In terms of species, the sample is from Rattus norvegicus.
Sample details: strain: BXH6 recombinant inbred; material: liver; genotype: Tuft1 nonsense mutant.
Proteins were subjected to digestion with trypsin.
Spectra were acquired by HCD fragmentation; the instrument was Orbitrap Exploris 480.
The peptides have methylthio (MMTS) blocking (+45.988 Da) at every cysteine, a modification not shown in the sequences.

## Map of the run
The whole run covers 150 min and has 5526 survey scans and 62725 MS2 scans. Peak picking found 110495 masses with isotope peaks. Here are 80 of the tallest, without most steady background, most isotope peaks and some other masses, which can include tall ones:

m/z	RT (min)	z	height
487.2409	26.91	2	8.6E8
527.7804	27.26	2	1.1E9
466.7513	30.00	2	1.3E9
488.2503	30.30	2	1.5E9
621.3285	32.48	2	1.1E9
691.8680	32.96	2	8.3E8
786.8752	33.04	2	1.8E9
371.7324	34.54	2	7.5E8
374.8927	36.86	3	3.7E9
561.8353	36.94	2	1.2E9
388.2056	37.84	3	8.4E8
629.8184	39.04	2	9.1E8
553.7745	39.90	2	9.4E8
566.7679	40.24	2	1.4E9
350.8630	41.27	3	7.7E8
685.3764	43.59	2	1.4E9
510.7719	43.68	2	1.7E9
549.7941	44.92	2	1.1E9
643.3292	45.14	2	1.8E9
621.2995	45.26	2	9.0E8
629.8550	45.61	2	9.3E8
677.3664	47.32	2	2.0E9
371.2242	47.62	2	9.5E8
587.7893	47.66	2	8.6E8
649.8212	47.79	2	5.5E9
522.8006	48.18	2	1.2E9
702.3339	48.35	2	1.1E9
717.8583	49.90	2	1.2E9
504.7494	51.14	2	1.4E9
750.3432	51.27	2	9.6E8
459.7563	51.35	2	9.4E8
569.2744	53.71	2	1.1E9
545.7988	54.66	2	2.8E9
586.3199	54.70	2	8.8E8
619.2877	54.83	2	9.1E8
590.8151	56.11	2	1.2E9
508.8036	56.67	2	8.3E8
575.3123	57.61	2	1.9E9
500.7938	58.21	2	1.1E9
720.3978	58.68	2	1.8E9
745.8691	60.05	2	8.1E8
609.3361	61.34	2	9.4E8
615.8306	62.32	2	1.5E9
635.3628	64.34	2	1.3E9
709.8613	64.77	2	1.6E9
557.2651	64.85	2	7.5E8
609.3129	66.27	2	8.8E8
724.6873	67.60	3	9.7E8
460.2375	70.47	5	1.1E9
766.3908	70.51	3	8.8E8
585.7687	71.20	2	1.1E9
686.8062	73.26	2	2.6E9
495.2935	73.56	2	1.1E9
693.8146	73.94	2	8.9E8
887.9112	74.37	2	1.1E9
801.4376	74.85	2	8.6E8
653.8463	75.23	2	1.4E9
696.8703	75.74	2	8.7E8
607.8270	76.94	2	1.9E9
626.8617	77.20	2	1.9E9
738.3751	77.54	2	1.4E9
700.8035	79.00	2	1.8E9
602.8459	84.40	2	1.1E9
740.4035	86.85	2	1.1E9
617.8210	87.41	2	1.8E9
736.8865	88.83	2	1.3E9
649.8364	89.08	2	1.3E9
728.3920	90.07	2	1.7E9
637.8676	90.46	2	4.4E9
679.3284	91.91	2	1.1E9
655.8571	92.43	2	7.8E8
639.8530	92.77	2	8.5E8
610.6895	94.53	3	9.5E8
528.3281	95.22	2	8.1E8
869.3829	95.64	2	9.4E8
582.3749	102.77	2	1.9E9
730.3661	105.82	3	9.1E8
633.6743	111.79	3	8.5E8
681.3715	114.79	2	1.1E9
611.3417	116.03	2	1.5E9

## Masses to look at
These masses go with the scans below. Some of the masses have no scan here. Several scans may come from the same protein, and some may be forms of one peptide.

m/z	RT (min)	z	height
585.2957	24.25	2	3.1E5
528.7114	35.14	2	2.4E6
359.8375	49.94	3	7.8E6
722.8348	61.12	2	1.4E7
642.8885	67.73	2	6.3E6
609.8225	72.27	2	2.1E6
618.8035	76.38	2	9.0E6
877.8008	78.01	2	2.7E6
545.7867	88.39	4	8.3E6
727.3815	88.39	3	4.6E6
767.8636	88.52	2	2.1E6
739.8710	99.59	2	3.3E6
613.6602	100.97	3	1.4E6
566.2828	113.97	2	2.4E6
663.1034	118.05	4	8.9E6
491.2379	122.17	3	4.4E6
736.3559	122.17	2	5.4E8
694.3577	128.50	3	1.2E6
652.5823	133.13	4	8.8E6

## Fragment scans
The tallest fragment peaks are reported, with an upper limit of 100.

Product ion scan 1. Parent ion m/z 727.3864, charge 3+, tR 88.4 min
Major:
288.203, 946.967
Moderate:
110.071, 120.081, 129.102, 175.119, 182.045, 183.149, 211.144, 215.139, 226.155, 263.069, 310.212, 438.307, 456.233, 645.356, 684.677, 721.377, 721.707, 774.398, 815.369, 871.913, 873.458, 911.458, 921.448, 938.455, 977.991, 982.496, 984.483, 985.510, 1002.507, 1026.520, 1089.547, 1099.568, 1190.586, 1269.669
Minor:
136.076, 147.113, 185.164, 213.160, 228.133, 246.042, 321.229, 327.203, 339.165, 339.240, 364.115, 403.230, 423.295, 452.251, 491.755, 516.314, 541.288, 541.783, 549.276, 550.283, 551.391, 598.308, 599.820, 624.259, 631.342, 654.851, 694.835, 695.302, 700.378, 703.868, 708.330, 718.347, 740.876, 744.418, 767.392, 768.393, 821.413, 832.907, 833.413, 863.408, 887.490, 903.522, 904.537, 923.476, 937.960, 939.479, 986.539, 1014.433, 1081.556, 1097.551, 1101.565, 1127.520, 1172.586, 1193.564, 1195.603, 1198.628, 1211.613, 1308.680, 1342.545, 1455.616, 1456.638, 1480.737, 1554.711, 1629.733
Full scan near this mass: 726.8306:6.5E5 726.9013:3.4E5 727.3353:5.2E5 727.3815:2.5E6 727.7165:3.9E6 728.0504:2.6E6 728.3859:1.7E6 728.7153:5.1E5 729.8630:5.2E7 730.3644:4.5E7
Likeliest peptide: KPLVLCGDLNVAHEEIDLR [90%]
Source protein: DNA repair nuclease/redox regulator APEX1 (Apex1, P43138)
Fragment annotation: 110.07 (H immonium) | 175.12 (y1) | 185.16 (LV-CO internal) | 211.14 (b4-NH3++) | 213.16 (LV internal) | 226.16 (b2) | 228.13 (LN internal) | 288.20 (y2) | 310.21 (PLV internal) | 321.23 (b3-H2O) | 327.20 (LNV internal) | 339.24 (b3) | 403.23 (y3) | 423.30 (PLVL internal) | 438.31 (b4) | 456.23 (y7++) | 491.76 (y8++) | 516.31 (y4) | 541.29 (y9++) | 550.28 (b10++) | 551.39 (b5) | 598.31 (y10++) | 599.82 (b11++) | 645.36 (y5) | 654.85 (y11++) | 684.68 (y18+++) | 703.87 (b13++) | 721.38 (p-H2O+++) | 721.71 (p-NH3+++) | 740.88 (y13++) | 768.39 (b14++) | 774.40 (y6) | 815.37 (y14++) | 832.91 (b15++) | 833.41 (b15++ M+1) | 863.41 (y15-NH3++) | 871.91 (y15++) | 911.46 (y7) | 921.45 (y16++) | 937.96 (b17-H2O++) | 938.46 (b17-NH3++) | 946.97 (b17++) | 977.99 (y17++) | 982.50 (y8) | 1026.52 (y18++) | 1081.56 (y9) | 1099.57 (b10) | 1195.60 (y10) | 1198.63 (b11) | 1269.67 (b12) | 1308.68 (y11) | 1480.74 (y13) | 1629.73 (y14)

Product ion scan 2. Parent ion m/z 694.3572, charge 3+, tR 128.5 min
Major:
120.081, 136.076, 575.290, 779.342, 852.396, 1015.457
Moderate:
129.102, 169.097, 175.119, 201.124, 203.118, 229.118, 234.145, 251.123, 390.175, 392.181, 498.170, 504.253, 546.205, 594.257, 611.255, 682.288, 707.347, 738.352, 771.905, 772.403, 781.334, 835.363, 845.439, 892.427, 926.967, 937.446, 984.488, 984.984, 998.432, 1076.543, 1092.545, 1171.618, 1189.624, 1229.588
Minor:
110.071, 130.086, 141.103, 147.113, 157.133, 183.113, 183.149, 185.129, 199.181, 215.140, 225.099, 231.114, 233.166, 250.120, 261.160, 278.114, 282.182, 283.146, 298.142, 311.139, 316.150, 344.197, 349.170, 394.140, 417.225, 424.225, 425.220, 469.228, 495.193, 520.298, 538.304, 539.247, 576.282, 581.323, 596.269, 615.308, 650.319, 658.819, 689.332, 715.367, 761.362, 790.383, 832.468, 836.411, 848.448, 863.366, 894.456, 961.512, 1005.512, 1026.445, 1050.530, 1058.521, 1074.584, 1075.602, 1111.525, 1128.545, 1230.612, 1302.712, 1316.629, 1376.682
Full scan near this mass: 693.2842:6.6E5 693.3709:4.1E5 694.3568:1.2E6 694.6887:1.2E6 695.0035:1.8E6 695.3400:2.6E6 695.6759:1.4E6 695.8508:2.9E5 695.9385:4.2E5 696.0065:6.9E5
Likeliest peptide: LDYFLLSHSLLPALCDSK [99%]
Source protein: DNA repair nuclease/redox regulator APEX1 (Apex1, P43138)
Fragment annotation: 110.07 (H immonium) | 120.08 (F immonium) | 129.10 (y1-H2O) | 130.09 (y1-NH3) | 136.08 (Y immonium) | 141.10 (PA-CO internal) | 147.11 (y1) | 157.13 (AL-CO internal) | 169.10 (PA internal) | 185.13 (AL internal) | 201.12 (a2) | 225.10 (SH internal) | 229.12 (b2) | 233.17 (FL-CO internal) | 234.15 (y2) | 261.16 (FL internal) | 282.18 (LPA internal) | 283.15 (YF-CO internal) | 311.14 (YF internal) | 349.17 (y3) | 390.18 (y7++) | 392.18 (b3) | 424.23 (YFL internal) | 498.17 (y4) | 539.25 (b4) | 546.21 (PALCD internal) | 611.26 (y5) | 615.31 (y11++) | 658.82 (y12++) | 682.29 (y6) | 715.37 (y13++) | 771.91 (y14++) | 772.40 (y14++ M+1) | 779.34 (y7) | 845.44 (y15++) | 892.43 (y8) | 926.97 (y16++) | 984.49 (y17++) | 984.98 (y17++ M+1) | 1005.51 (y9) | 1058.52 (b9-H2O) | 1076.54 (b9) | 1092.55 (y10) | 1171.62 (b10-H2O) | 1189.62 (b10) | 1229.59 (y11) | 1302.71 (b11) | 1316.63 (y12)

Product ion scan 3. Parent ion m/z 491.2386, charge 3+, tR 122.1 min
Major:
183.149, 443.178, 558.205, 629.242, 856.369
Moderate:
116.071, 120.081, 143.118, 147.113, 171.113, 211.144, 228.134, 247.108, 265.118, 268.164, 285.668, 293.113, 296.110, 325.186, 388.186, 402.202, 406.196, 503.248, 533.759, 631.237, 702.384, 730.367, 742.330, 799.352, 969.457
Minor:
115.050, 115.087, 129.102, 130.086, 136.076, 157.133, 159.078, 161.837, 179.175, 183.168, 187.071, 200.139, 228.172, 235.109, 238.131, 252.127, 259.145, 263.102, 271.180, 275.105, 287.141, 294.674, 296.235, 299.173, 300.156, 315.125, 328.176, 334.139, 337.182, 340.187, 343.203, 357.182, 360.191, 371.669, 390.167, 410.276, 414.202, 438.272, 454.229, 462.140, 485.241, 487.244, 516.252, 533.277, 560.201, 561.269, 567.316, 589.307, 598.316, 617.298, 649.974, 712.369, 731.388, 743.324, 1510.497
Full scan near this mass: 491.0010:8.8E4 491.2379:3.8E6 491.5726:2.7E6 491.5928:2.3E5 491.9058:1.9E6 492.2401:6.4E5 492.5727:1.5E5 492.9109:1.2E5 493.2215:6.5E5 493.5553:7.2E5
Likeliest peptide: EYLPIGGLADFCK [99%]
Source protein: Aspartate aminotransferase, mitochondrial (Got2, P00507)
Fragment annotation: 115.05 (GG internal) | 120.08 (F immonium) | 129.10 (y1-H2O) | 130.09 (y1-NH3) | 136.08 (Y immonium) | 143.12 (IG-CO internal) | 147.11 (y1) | 159.08 (AD-CO internal) | 171.11 (IG internal) | 183.15 (LP-CO internal) | 187.07 (AD internal) | 211.14 (LP internal) | 228.13 (IGG internal) | 235.11 (DF-CO internal) | 263.10 (DF internal) | 265.12 (a2) | 268.16 (PIG internal) | 275.11 (b2-H2O) | 293.11 (b2) | 296.11 (y2) | 299.17 (GGLA internal) | 300.16 (LAD internal) | 315.13 (y5++) | 325.19 (PIGG internal) | 334.14 (ADF internal) | 371.67 (y6++) | 388.19 (b3-H2O) | 406.20 (b3) | 438.27 (PIGGL internal) | 443.18 (y3) | 503.25 (b4) | 533.76 (y10++) | 558.21 (y4) | 598.32 (b5-H2O) | 629.24 (y5) | 702.38 (a7) | 712.37 (b7-H2O) | 730.37 (b7) | 742.33 (y6) | 799.35 (y7) | 856.37 (y8) | 969.46 (y9)

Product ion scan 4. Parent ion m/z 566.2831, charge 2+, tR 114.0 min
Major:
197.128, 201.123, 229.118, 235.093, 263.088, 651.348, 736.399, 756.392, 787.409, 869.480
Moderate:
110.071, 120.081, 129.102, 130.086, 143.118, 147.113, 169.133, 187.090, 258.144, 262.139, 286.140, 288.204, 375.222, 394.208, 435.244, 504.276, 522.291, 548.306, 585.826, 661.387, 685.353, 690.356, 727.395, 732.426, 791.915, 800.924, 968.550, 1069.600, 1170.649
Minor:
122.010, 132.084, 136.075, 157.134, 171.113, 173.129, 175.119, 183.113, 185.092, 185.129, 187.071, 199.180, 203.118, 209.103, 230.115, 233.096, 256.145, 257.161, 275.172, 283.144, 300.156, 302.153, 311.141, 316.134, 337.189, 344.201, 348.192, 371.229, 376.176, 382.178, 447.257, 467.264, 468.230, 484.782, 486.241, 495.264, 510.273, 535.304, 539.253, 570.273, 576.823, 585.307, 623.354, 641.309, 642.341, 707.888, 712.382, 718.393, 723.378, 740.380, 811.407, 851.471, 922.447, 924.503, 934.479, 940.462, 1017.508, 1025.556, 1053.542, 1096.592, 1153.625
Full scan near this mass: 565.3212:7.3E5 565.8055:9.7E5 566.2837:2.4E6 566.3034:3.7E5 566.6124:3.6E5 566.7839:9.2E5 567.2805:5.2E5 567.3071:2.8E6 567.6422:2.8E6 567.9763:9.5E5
Likeliest peptide: CLLAYFLDK [99%]
Source protein: 6-phosphofructo-2-kinase/fructose-2,6-bisphosphatase 1 (Pfkfb1, P07953) (or a close relative)
Fragment annotation: 120.08 (F immonium) | 122.01 (a1) | 129.10 (y1-H2O) | 130.09 (y1-NH3) | 136.08 (Y immonium) | 147.11 (y1) | 235.09 (a2) | 262.14 (y2) | 263.09 (b2) | 348.19 (LAY internal) | 375.22 (y3) | 376.18 (b3) | 382.18 (AYF internal) | 435.24 (y7++) | 504.28 (y4-H2O) | 522.29 (y4) | 539.25 (YFLD internal) | 685.35 (y5) | 756.39 (y6) | 851.47 (y7-H2O) | 869.48 (y7)

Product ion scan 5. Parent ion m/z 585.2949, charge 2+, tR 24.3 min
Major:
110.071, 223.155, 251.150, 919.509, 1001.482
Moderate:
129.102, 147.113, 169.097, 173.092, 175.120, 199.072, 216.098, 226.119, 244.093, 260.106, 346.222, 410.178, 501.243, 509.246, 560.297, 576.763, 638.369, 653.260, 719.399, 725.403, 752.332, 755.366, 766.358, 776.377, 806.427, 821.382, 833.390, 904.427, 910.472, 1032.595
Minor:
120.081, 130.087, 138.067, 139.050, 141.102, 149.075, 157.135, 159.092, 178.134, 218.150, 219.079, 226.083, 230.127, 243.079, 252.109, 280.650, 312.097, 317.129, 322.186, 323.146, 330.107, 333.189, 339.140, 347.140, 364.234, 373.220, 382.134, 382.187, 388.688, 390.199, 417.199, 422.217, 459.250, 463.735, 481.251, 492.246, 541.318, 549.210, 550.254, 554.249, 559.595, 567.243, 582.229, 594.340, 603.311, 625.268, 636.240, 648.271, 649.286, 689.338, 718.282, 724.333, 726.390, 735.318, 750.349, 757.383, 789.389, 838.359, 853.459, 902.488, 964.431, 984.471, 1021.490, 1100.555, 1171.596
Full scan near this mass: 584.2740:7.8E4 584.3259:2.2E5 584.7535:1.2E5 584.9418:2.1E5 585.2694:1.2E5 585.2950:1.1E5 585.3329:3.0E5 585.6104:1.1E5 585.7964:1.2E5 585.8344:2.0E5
Likeliest peptide: MQGQSPPAPTR [90%]
Source protein: Cytoskeleton-associated protein 5 (Ckap5, A0A8I6ALB1)
Fragment annotation: 175.12 (y1) | 243.08 (b2-NH3) | 260.11 (b2) | 317.13 (b3) | 373.22 (y3) | 541.32 (y5) | 638.37 (y6) | 725.40 (y7) | 853.46 (y8) | 910.47 (y9) | 1021.49 (y10-NH3)
Looks chimeric with: NESGGHAVPAGSETHFR, 3+, precursor 584.94. Ions: 244.09 (b2) | 459.25 (y3) | 560.30 (y4) | 582.23 (b6) | 689.34 (y5) | 752.33 (b8) | 776.38 (y6) | 833.39 (y7) | 904.43 (y8) | 1001.48 (y9) | 1100.56 (y10) | 1171.60 (y11)

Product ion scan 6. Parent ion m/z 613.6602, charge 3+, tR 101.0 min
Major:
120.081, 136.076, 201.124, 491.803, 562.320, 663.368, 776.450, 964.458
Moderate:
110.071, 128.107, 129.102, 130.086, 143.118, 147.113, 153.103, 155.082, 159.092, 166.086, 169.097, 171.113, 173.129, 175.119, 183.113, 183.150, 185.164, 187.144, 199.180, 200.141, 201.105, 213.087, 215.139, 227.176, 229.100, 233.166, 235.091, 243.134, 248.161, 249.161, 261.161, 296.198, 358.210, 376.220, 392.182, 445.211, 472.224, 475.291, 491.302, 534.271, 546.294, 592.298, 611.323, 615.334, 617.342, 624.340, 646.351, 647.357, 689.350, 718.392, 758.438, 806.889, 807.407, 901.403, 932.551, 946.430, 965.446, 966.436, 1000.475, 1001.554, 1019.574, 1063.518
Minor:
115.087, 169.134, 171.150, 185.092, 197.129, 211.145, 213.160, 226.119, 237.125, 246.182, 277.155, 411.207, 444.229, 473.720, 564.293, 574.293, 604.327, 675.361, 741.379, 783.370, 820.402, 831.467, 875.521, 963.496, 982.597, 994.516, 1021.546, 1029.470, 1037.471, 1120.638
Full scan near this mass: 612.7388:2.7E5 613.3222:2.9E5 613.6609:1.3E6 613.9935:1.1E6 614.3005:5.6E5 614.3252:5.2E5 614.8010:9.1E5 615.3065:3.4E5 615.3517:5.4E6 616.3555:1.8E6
Likeliest peptide: VTLYDPMSGVLTSVQTK [99%]
Source protein: E3 ubiquitin-protein ligase NEDD4 (Nedd4, Q62940)
Fragment annotation: 129.10 (y1-H2O) | 130.09 (y1-NH3) | 136.08 (Y immonium) | 147.11 (y1) | 173.13 (a2) | 183.11 (b2-H2O) | 185.09 (DP-CO internal) | 185.16 (VL-CO internal) | 187.14 (TL-CO internal) | 197.13 (TL-H2O internal) | 201.11 (PM-CO internal) | 201.12 (b2) | 213.09 (DP internal) | 213.16 (VL internal) | 215.14 (TL internal) | 229.10 (PM internal) | 248.16 (y2) | 249.16 (LY-CO internal) | 277.16 (LY internal) | 296.20 (b3-H2O) | 358.21 (y3-H2O) | 376.22 (y3) | 392.18 (LYD internal) | 472.22 (PMSGV internal) | 475.29 (y4) | 562.32 (y5) | 574.29 (b5-H2O) | 592.30 (b5) | 615.33 (y12-H2O++) | 624.34 (y12++) | 663.37 (y6) | 689.35 (b6) | 758.44 (y7-H2O) | 776.45 (y7) | 875.52 (y8) | 932.55 (y9) | 946.43 (b9-H2O) | 1001.55 (y10-H2O) | 1019.57 (y10) | 1063.52 (b10)

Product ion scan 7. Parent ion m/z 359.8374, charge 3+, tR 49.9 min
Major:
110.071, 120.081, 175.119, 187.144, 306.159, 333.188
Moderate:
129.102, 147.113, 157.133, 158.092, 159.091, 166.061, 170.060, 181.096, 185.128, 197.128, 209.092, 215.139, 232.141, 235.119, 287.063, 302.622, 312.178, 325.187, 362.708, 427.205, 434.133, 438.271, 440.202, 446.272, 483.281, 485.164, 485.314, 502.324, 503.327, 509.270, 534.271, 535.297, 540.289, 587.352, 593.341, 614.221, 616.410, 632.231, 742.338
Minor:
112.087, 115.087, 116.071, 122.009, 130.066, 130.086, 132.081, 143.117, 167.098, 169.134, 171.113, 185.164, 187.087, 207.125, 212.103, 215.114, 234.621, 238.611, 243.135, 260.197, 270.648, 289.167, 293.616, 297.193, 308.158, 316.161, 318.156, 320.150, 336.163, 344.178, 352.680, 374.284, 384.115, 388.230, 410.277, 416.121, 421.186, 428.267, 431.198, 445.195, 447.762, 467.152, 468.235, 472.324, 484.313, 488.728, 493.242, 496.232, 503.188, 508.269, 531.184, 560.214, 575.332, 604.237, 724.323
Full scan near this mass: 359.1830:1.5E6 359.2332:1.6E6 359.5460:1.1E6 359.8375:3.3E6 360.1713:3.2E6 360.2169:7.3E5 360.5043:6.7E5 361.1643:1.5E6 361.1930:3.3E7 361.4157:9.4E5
Likeliest peptide: TPHCFLTGR [99%]
Source protein: Isoaspartyl peptidase/L-asparaginase (Asrgl1, Q8VI04)
Fragment annotation: 110.07 (H immonium) | 112.09 (R-NH3 immonium) | 120.08 (F immonium) | 158.09 (y1-NH3) | 167.10 (y3++) | 171.11 (a2) | 175.12 (y1) | 181.10 (b2-H2O) | 187.14 (LT-CO internal) | 197.13 (LT-H2O internal) | 207.13 (PH-CO internal) | 215.11 (y2-NH3) | 215.14 (LT internal) | 232.14 (y2) | 235.12 (PH internal) | 287.06 (HC internal) | 316.16 (y3-NH3) | 318.16 (b3-H2O) | 333.19 (y3) | 336.16 (b3) | 384.12 (PHC internal) | 431.20 (y7-H2O++) | 434.13 (HCF internal) | 440.20 (y7++) | 446.27 (y4) | 467.15 (b4-H2O) | 485.16 (b4) | 488.73 (y8++) | 531.18 (PHCF internal) | 575.33 (y5-H2O) | 593.34 (y5) | 604.24 (a5) | 614.22 (b5-H2O) | 632.23 (b5) | 724.32 (y6-H2O) | 742.34 (y6)

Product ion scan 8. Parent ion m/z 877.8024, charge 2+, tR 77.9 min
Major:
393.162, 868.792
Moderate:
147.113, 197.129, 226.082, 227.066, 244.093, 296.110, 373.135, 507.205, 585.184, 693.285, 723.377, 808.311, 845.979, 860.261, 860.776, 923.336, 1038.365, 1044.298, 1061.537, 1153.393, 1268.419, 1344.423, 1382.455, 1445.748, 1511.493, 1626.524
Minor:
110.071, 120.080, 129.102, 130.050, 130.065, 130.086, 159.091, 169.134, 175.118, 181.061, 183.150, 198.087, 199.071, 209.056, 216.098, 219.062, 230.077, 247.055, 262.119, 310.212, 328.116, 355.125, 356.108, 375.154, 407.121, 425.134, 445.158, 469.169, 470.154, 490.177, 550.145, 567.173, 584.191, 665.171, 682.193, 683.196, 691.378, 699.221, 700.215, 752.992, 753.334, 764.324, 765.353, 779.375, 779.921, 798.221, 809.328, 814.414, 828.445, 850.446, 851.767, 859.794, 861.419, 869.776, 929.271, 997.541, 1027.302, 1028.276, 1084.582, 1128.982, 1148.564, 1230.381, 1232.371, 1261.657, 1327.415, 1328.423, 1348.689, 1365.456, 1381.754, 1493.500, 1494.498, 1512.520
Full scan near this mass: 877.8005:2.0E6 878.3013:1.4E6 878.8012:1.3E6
Likeliest peptide: QDENDDDDDWNPCK [99%]
Source protein: Importin subunit beta-1 (Kpnb1, P52296)
Fragment annotation: 129.10 (y1-H2O) | 130.09 (y1-NH3) | 147.11 (y1) | 159.09 (W immonium) | 216.10 (a2) | 219.06 (PC-CO internal) | 226.08 (b2-H2O) | 227.07 (b2-NH3) | 230.08 (ND internal) | 244.09 (b2) | 247.06 (PC internal) | 296.11 (y2) | 355.13 (b3-H2O) | 356.11 (b3-NH3) | 373.14 (b3) | 375.15 (y3-H2O) | 393.16 (y3) | 469.17 (b4-H2O) | 470.15 (b4-NH3) | 490.18 (y4-NH3) | 507.21 (y4) | 584.19 (b5-H2O) | 585.18 (b5-NH3) | 693.29 (y5) | 699.22 (b6-H2O) | 808.31 (y6) | 868.79 (p-H2O++) | 923.34 (y7) | 929.27 (b8-H2O) | 1038.37 (y8) | 1044.30 (b9-H2O) | 1153.39 (y9) | 1230.38 (b10-H2O) | 1268.42 (y10) | 1344.42 (b11-H2O) | 1382.46 (y11) | 1493.50 (y12-H2O) | 1494.50 (y12-H2O M+1) | 1511.49 (y12) | 1626.52 (y13)

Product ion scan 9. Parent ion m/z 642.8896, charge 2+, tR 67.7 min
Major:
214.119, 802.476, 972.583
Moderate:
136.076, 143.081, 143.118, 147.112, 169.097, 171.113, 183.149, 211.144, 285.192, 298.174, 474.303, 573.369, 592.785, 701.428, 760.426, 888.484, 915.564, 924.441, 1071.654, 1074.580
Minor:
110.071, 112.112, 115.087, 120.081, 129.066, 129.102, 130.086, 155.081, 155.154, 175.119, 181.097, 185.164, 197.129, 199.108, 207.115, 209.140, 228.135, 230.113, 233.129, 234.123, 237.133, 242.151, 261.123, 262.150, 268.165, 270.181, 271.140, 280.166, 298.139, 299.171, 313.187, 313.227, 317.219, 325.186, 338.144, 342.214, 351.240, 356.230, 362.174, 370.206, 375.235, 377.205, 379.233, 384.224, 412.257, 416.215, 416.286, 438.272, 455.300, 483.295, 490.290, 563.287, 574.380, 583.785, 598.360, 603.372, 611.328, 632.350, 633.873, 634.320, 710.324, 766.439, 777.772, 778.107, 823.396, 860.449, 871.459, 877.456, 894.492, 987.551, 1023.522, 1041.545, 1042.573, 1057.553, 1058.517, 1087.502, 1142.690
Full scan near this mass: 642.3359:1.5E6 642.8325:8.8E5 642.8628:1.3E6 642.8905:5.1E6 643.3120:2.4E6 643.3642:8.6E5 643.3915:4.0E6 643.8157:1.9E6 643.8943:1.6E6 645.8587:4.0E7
Likeliest peptide: AAAVGITQVVISR [99%]
Source protein: Sidoreflexin (Sfxn2, A6JHN0)
Fragment annotation: 115.09 (a2) | 143.08 (b2) | 143.12 (AV-CO internal) | 171.11 (AV internal) | 175.12 (y1) | 214.12 (b3) | 228.14 (QV internal) | 230.11 (TQ internal) | 242.15 (AAV internal) | 262.15 (y2) | 270.18 (VGI internal) | 285.19 (a4) | 299.17 (AAVG internal) | 313.19 (b4) | 342.21 (y6-H2O++) | 370.21 (b5) | 375.24 (y3) | 455.30 (a6) | 474.30 (y4) | 483.30 (b6) | 573.37 (y5) | 598.36 (y12-H2O++) | 633.87 (p-H2O++) | 701.43 (y6) | 802.48 (y7) | 915.56 (y8) | 972.58 (y9) | 1071.65 (y10) | 1142.69 (y11)

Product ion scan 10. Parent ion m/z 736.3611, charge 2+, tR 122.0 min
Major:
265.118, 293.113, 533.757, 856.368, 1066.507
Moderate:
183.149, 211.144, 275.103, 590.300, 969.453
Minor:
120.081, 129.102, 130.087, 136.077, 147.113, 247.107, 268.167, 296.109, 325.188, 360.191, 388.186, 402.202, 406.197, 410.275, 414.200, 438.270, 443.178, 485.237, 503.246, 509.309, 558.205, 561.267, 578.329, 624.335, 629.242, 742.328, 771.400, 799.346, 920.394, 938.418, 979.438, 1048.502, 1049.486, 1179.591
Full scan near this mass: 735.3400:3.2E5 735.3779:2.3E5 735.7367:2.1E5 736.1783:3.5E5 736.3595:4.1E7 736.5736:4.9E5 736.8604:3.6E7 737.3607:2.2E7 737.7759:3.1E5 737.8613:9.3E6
Same neutral mass as scan 3, in a different charge state and at about the same time. Shared peaks include scan 3's y3, y4, y5, y6, y7, y8, y9 and y10++.
Likeliest peptide: EYLPIGGLADFCK [90%]
Source protein: Aspartate aminotransferase, mitochondrial (Got2, P00507)
Fragment annotation: 120.08 (F immonium) | 129.10 (y1-H2O) | 130.09 (y1-NH3) | 136.08 (Y immonium) | 147.11 (y1) | 183.15 (LP-CO internal) | 211.14 (LP internal) | 265.12 (a2) | 268.17 (PIG internal) | 275.10 (b2-H2O) | 293.11 (b2) | 296.11 (y2) | 325.19 (PIGG internal) | 388.19 (b3-H2O) | 406.20 (b3) | 438.27 (PIGGL internal) | 443.18 (y3) | 503.25 (b4) | 509.31 (PIGGLA internal) | 533.76 (y10++) | 558.21 (y4) | 590.30 (y11++) | 629.24 (y5) | 742.33 (y6) | 799.35 (y7) | 856.37 (y8) | 969.45 (y9) | 1048.50 (y10-H2O) | 1049.49 (y10-NH3) | 1066.51 (y10) | 1179.59 (y11)

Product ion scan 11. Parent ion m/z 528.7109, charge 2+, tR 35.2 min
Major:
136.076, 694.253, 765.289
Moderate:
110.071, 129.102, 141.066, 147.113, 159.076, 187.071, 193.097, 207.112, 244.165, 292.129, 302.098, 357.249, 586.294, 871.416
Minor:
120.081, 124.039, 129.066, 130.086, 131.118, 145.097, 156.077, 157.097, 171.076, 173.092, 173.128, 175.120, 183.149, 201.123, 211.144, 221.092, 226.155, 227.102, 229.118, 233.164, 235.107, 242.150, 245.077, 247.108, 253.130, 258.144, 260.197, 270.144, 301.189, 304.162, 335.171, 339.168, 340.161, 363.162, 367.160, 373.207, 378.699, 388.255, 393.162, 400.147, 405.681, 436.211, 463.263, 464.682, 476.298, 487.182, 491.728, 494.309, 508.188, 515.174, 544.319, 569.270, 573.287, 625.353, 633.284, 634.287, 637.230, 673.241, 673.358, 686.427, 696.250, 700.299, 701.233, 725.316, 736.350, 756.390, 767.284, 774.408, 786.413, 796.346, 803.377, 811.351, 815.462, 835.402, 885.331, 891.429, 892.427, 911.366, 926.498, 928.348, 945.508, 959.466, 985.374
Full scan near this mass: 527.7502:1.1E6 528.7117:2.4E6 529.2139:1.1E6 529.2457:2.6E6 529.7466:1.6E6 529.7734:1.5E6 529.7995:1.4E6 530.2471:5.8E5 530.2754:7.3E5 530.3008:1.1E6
Likeliest peptide: AGYAGEDCPK [99%]
Source protein: Actin-like protein 6B (Actl6b, P86173)
Fragment annotation: 129.07 (b2) | 129.10 (y1-H2O) | 130.09 (y1-NH3) | 136.08 (Y immonium) | 147.11 (y1) | 159.08 (GE-CO internal) | 187.07 (GE internal) | 193.10 (GY-CO internal) | 207.11 (YA-CO internal) | 221.09 (GY internal) | 226.16 (y2-H2O) | 235.11 (YA internal) | 244.17 (y2) | 245.08 (ED internal) | 292.13 (b3) | 302.10 (GED internal) | 335.17 (a4) | 363.16 (b4) | 393.16 (y3) | 464.68 (y8++) | 508.19 (y4) | 637.23 (y5) | 694.25 (y6) | 765.29 (y7) | 928.35 (y8) | 985.37 (y9)

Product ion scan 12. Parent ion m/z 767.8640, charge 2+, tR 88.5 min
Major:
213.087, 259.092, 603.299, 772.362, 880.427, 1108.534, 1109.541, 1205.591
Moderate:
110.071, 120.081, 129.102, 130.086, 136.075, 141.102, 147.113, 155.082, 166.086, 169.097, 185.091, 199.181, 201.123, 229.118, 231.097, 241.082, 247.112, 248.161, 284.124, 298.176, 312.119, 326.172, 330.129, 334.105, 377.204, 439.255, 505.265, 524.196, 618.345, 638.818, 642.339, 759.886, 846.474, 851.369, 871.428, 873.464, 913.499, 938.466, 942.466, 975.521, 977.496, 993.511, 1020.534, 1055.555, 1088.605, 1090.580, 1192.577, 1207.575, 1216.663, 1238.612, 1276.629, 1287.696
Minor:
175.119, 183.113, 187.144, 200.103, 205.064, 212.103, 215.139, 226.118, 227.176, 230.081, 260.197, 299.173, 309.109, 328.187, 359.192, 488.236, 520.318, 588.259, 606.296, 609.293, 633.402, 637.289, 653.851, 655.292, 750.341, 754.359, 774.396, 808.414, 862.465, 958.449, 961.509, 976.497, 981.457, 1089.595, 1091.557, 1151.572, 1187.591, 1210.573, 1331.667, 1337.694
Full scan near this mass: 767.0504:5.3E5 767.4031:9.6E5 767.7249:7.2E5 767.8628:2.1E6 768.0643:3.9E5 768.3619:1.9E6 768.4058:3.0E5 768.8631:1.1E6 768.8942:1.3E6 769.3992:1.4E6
Likeliest peptide: EEAPDILCLQETK [99%]
Source protein: DNA repair nuclease/redox regulator APEX1 (Apex1, P43138)
Fragment annotation: 129.10 (y1-H2O) | 130.09 (y1-NH3) | 141.10 (AP-CO internal) | 147.11 (y1) | 169.10 (AP internal) | 185.09 (PD-CO internal) | 199.18 (IL-CO internal) | 201.12 (DI-CO internal) | 213.09 (PD internal) | 227.18 (IL internal) | 229.12 (DI internal) | 231.10 (a2) | 241.08 (b2-H2O) | 248.16 (y2) | 259.09 (b2) | 284.12 (APD internal) | 312.12 (b3-H2O) | 326.17 (PDI internal) | 330.13 (b3) | 359.19 (y3-H2O) | 377.20 (y3) | 439.26 (PDIL internal) | 488.24 (y4-NH3) | 505.27 (y4) | 524.20 (b5-H2O) | 603.30 (y10++) | 618.35 (y5) | 637.29 (b6-H2O) | 638.82 (y11++) | 655.29 (b6) | 880.43 (y7) | 993.51 (y8) | 1108.53 (y9) | 1109.54 (y9 M+1) | 1187.59 (y10-H2O) | 1205.59 (y10) | 1276.63 (y11)

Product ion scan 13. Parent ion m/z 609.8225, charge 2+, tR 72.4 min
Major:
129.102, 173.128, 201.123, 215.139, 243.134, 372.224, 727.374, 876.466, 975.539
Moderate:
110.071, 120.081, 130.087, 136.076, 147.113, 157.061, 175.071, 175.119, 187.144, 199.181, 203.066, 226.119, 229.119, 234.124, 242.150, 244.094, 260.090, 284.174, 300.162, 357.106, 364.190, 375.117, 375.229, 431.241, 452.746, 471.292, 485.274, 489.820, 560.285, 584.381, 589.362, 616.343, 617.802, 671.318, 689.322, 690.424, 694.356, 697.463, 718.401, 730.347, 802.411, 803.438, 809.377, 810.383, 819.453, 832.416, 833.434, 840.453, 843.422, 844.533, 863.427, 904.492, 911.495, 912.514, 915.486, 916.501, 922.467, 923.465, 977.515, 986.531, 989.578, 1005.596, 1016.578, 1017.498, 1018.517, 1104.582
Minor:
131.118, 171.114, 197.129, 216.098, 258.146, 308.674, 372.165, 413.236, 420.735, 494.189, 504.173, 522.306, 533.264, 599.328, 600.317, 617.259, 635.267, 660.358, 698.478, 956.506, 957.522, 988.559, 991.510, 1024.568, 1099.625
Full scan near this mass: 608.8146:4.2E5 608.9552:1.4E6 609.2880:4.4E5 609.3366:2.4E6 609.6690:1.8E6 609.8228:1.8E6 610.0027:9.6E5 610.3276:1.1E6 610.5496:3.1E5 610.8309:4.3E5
Likeliest peptide: TVNPFLADVDK [90%]
Source protein: Cytoskeleton-associated protein 5 (Ckap5, A0A8I6ALB1)
Fragment annotation: 120.08 (F immonium) | 129.10 (y1-H2O) | 130.09 (y1-NH3) | 147.11 (y1) | 173.13 (a2) | 201.12 (b2) | 452.75 (y8++) | 660.36 (y6) | 904.49 (y8) | 957.52 (b9) | 1018.52 (y9)

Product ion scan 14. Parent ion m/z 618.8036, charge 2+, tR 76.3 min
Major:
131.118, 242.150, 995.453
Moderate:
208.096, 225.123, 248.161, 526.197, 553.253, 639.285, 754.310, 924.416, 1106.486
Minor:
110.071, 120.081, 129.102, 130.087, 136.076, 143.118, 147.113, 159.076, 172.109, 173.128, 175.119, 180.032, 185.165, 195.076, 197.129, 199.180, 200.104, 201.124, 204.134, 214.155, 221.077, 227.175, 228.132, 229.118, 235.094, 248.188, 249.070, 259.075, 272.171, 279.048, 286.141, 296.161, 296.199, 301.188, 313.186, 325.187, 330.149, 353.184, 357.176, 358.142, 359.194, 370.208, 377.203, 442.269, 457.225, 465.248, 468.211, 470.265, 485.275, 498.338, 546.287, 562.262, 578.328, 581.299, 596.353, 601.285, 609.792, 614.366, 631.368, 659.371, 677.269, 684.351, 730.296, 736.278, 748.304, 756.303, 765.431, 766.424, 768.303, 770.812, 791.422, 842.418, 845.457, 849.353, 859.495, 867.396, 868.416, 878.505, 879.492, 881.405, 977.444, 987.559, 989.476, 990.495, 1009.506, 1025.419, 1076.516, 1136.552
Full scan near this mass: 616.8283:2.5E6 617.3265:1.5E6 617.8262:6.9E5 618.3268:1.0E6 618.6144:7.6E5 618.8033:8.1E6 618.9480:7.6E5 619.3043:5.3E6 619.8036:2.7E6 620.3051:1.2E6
Likeliest peptide: LQAGIDLCETK [99%]
Source protein: Isoaspartyl peptidase/L-asparaginase (Asrgl1, Q8VI04)
Fragment annotation: 129.10 (y1-H2O) | 130.09 (y1-NH3) | 147.11 (y1) | 172.11 (QA-CO internal) | 200.10 (QA internal) | 201.12 (ID-CO internal) | 214.16 (a2) | 225.12 (b2-NH3) | 229.12 (ID internal) | 242.15 (b2) | 248.16 (y2) | 279.05 (CE internal) | 286.14 (GID internal) | 296.16 (b3-NH3) | 313.19 (b3) | 353.18 (b4-NH3) | 357.18 (AGID internal) | 359.19 (y3-H2O) | 370.21 (b4) | 377.20 (y3) | 526.20 (y4) | 553.25 (y10-H2O++) | 562.26 (y10++) | 609.79 (p-H2O++) | 639.29 (y5) | 754.31 (y6) | 867.40 (y7) | 924.42 (y8) | 977.44 (y9-H2O) | 995.45 (y9) | 1106.49 (y10-NH3)

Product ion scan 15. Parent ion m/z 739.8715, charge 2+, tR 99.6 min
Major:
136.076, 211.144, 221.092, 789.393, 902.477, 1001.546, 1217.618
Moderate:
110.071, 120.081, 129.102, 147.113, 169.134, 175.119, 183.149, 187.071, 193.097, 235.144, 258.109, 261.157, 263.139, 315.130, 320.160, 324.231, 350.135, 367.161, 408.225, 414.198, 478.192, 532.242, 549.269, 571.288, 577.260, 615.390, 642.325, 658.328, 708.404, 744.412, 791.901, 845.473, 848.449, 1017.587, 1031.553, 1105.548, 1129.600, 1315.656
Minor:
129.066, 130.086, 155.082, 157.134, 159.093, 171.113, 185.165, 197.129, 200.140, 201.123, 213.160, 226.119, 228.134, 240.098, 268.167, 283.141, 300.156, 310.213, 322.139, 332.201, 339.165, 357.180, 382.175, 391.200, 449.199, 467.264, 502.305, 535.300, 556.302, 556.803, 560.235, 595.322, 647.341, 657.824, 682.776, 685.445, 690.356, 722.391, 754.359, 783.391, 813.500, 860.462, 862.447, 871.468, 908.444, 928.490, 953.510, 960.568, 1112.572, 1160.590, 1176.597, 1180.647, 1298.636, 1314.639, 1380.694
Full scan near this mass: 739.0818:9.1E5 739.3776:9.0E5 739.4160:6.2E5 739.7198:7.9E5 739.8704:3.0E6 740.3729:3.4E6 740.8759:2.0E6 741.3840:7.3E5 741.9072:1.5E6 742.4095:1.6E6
Likeliest peptide: YGEQVLFAYFNK [99%]
Source protein: Sidoreflexin (Sfxn2, A6JHN0)
Fragment annotation: 120.08 (F immonium) | 129.10 (y1-H2O) | 130.09 (y1-NH3) | 136.08 (Y immonium) | 147.11 (y1) | 185.17 (VL-CO internal) | 187.07 (GE internal) | 193.10 (a2) | 200.14 (QV-CO internal) | 213.16 (VL internal) | 221.09 (b2) | 228.13 (QV internal) | 240.10 (EQ-H2O internal) | 258.11 (EQ internal) | 261.16 (y2) | 315.13 (GEQ internal) | 322.14 (a3) | 339.17 (EQV-H2O internal) | 350.14 (b3) | 357.18 (EQV internal) | 382.18 (FAY internal) | 391.20 (y3-NH3) | 408.23 (y3) | 414.20 (GEQV internal) | 478.19 (b4) | 549.27 (a5) | 560.24 (b5-NH3) | 571.29 (y4) | 577.26 (b5) | 642.33 (y5) | 789.39 (y6) | 902.48 (y7) | 908.44 (b8) | 1001.55 (y8) | 1112.57 (y9-NH3) | 1129.60 (y9) | 1298.64 (y11-NH3) | 1315.66 (y11)

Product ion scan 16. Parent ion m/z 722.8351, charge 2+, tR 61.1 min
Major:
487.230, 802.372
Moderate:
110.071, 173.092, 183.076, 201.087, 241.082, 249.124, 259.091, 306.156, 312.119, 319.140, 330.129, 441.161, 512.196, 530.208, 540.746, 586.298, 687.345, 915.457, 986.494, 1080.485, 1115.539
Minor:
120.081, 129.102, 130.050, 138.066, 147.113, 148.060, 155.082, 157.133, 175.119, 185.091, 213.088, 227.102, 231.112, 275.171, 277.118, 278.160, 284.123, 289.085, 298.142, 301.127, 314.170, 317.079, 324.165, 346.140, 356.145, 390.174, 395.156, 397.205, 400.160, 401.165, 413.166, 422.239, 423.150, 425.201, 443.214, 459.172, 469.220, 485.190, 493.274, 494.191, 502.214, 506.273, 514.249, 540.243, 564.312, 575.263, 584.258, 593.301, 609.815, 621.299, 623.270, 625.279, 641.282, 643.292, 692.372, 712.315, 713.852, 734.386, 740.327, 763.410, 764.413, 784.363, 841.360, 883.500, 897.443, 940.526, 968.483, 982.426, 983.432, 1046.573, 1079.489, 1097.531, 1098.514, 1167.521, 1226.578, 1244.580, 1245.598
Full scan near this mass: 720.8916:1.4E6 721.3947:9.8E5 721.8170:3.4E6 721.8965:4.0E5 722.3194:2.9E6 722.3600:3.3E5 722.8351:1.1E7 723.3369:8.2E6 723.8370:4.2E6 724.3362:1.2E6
Likeliest peptide: EAEEALDTVPAHY [99%]
Source protein: 6-phosphofructo-2-kinase/fructose-2,6-bisphosphatase 1 (Pfkfb1, P07953)
Fragment annotation: 110.07 (H immonium) | 173.09 (a2) | 183.08 (b2-H2O) | 201.09 (b2) | 241.08 (EE-H2O internal) | 259.09 (EE internal) | 301.13 (y2-H2O) | 306.16 (PAH internal) | 312.12 (b3-H2O) | 314.17 (EAL internal) | 319.14 (y2) | 330.13 (b3) | 390.17 (y3) | 401.17 (AEEA internal) | 441.16 (b4-H2O) | 443.21 (EEAL internal) | 459.17 (b4) | 469.22 (y4-H2O) | 487.23 (y4) | 502.21 (a5) | 512.20 (b5-H2O) | 530.21 (b5) | 586.30 (y5) | 625.28 (b6-H2O) | 643.29 (b6) | 687.35 (y6) | 784.36 (y7-H2O) | 802.37 (y7) | 841.36 (b8-H2O) | 897.44 (y8-H2O) | 915.46 (y8) | 968.48 (y9-H2O) | 986.49 (y9) | 1097.53 (y10-H2O) | 1115.54 (y10) | 1226.58 (y11-H2O) | 1244.58 (y11)

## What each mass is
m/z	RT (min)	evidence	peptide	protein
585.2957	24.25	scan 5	MQGQSPPAPTR	Ckap5
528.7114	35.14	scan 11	AGYAGEDCPK	Actl6b
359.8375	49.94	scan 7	TPHCFLTGR	Asrgl1
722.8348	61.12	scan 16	EAEEALDTVPAHY	Pfkfb1
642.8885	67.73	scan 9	AAAVGITQVVISR	Sfxn2
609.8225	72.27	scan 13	TVNPFLADVDK	Ckap5
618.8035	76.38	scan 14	LQAGIDLCETK	Asrgl1
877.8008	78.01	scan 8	QDENDDDDDWNPCK	Kpnb1
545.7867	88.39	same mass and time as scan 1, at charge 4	KPLVLCGDLNVAHEEIDLR	Apex1
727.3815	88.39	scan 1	KPLVLCGDLNVAHEEIDLR	Apex1
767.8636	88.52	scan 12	EEAPDILCLQETK	Apex1
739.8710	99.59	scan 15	YGEQVLFAYFNK	Sfxn2
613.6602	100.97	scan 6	VTLYDPMSGVLTSVQTK	Nedd4
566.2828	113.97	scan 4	CLLAYFLDK	Pfkfb1 (or a close relative)
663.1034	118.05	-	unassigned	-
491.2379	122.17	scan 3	EYLPIGGLADFCK	Got2
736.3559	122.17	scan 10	EYLPIGGLADFCK	Got2
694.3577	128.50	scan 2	LDYFLLSHSLLPALCDSK	Apex1
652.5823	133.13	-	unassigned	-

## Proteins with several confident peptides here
- Scans 1, 2 and 12: 3 peptides of DNA repair nuclease/redox regulator APEX1 (Apex1, P43138). These scans cover residues 85-97, 202-220 and 281-298 of its 317 residues.
- Scans 4 and 16: 2 peptides of 6-phosphofructo-2-kinase/fructose-2,6-bisphosphatase 1 (Pfkfb1, P07953). These scans cover residues 399-407 and 459-471 of its 471 residues. 1 of the peptides could also come from a close relative.
- Scans 5 and 13: 2 peptides of Cytoskeleton-associated protein 5 (Ckap5, A0A8I6ALB1). These scans cover residues 474-484 and 812-822 of its 2040 residues.
- Scans 7 and 14: 2 peptides of Isoaspartyl peptidase/L-asparaginase (Asrgl1, Q8VI04). These scans cover residues 135-143 and 316-326 of its 333 residues.
- Scans 9 and 15: 2 peptides of Sidoreflexin (Sfxn2, A6JHN0). These scans cover residues 220-232 and 309-320 of its 322 residues.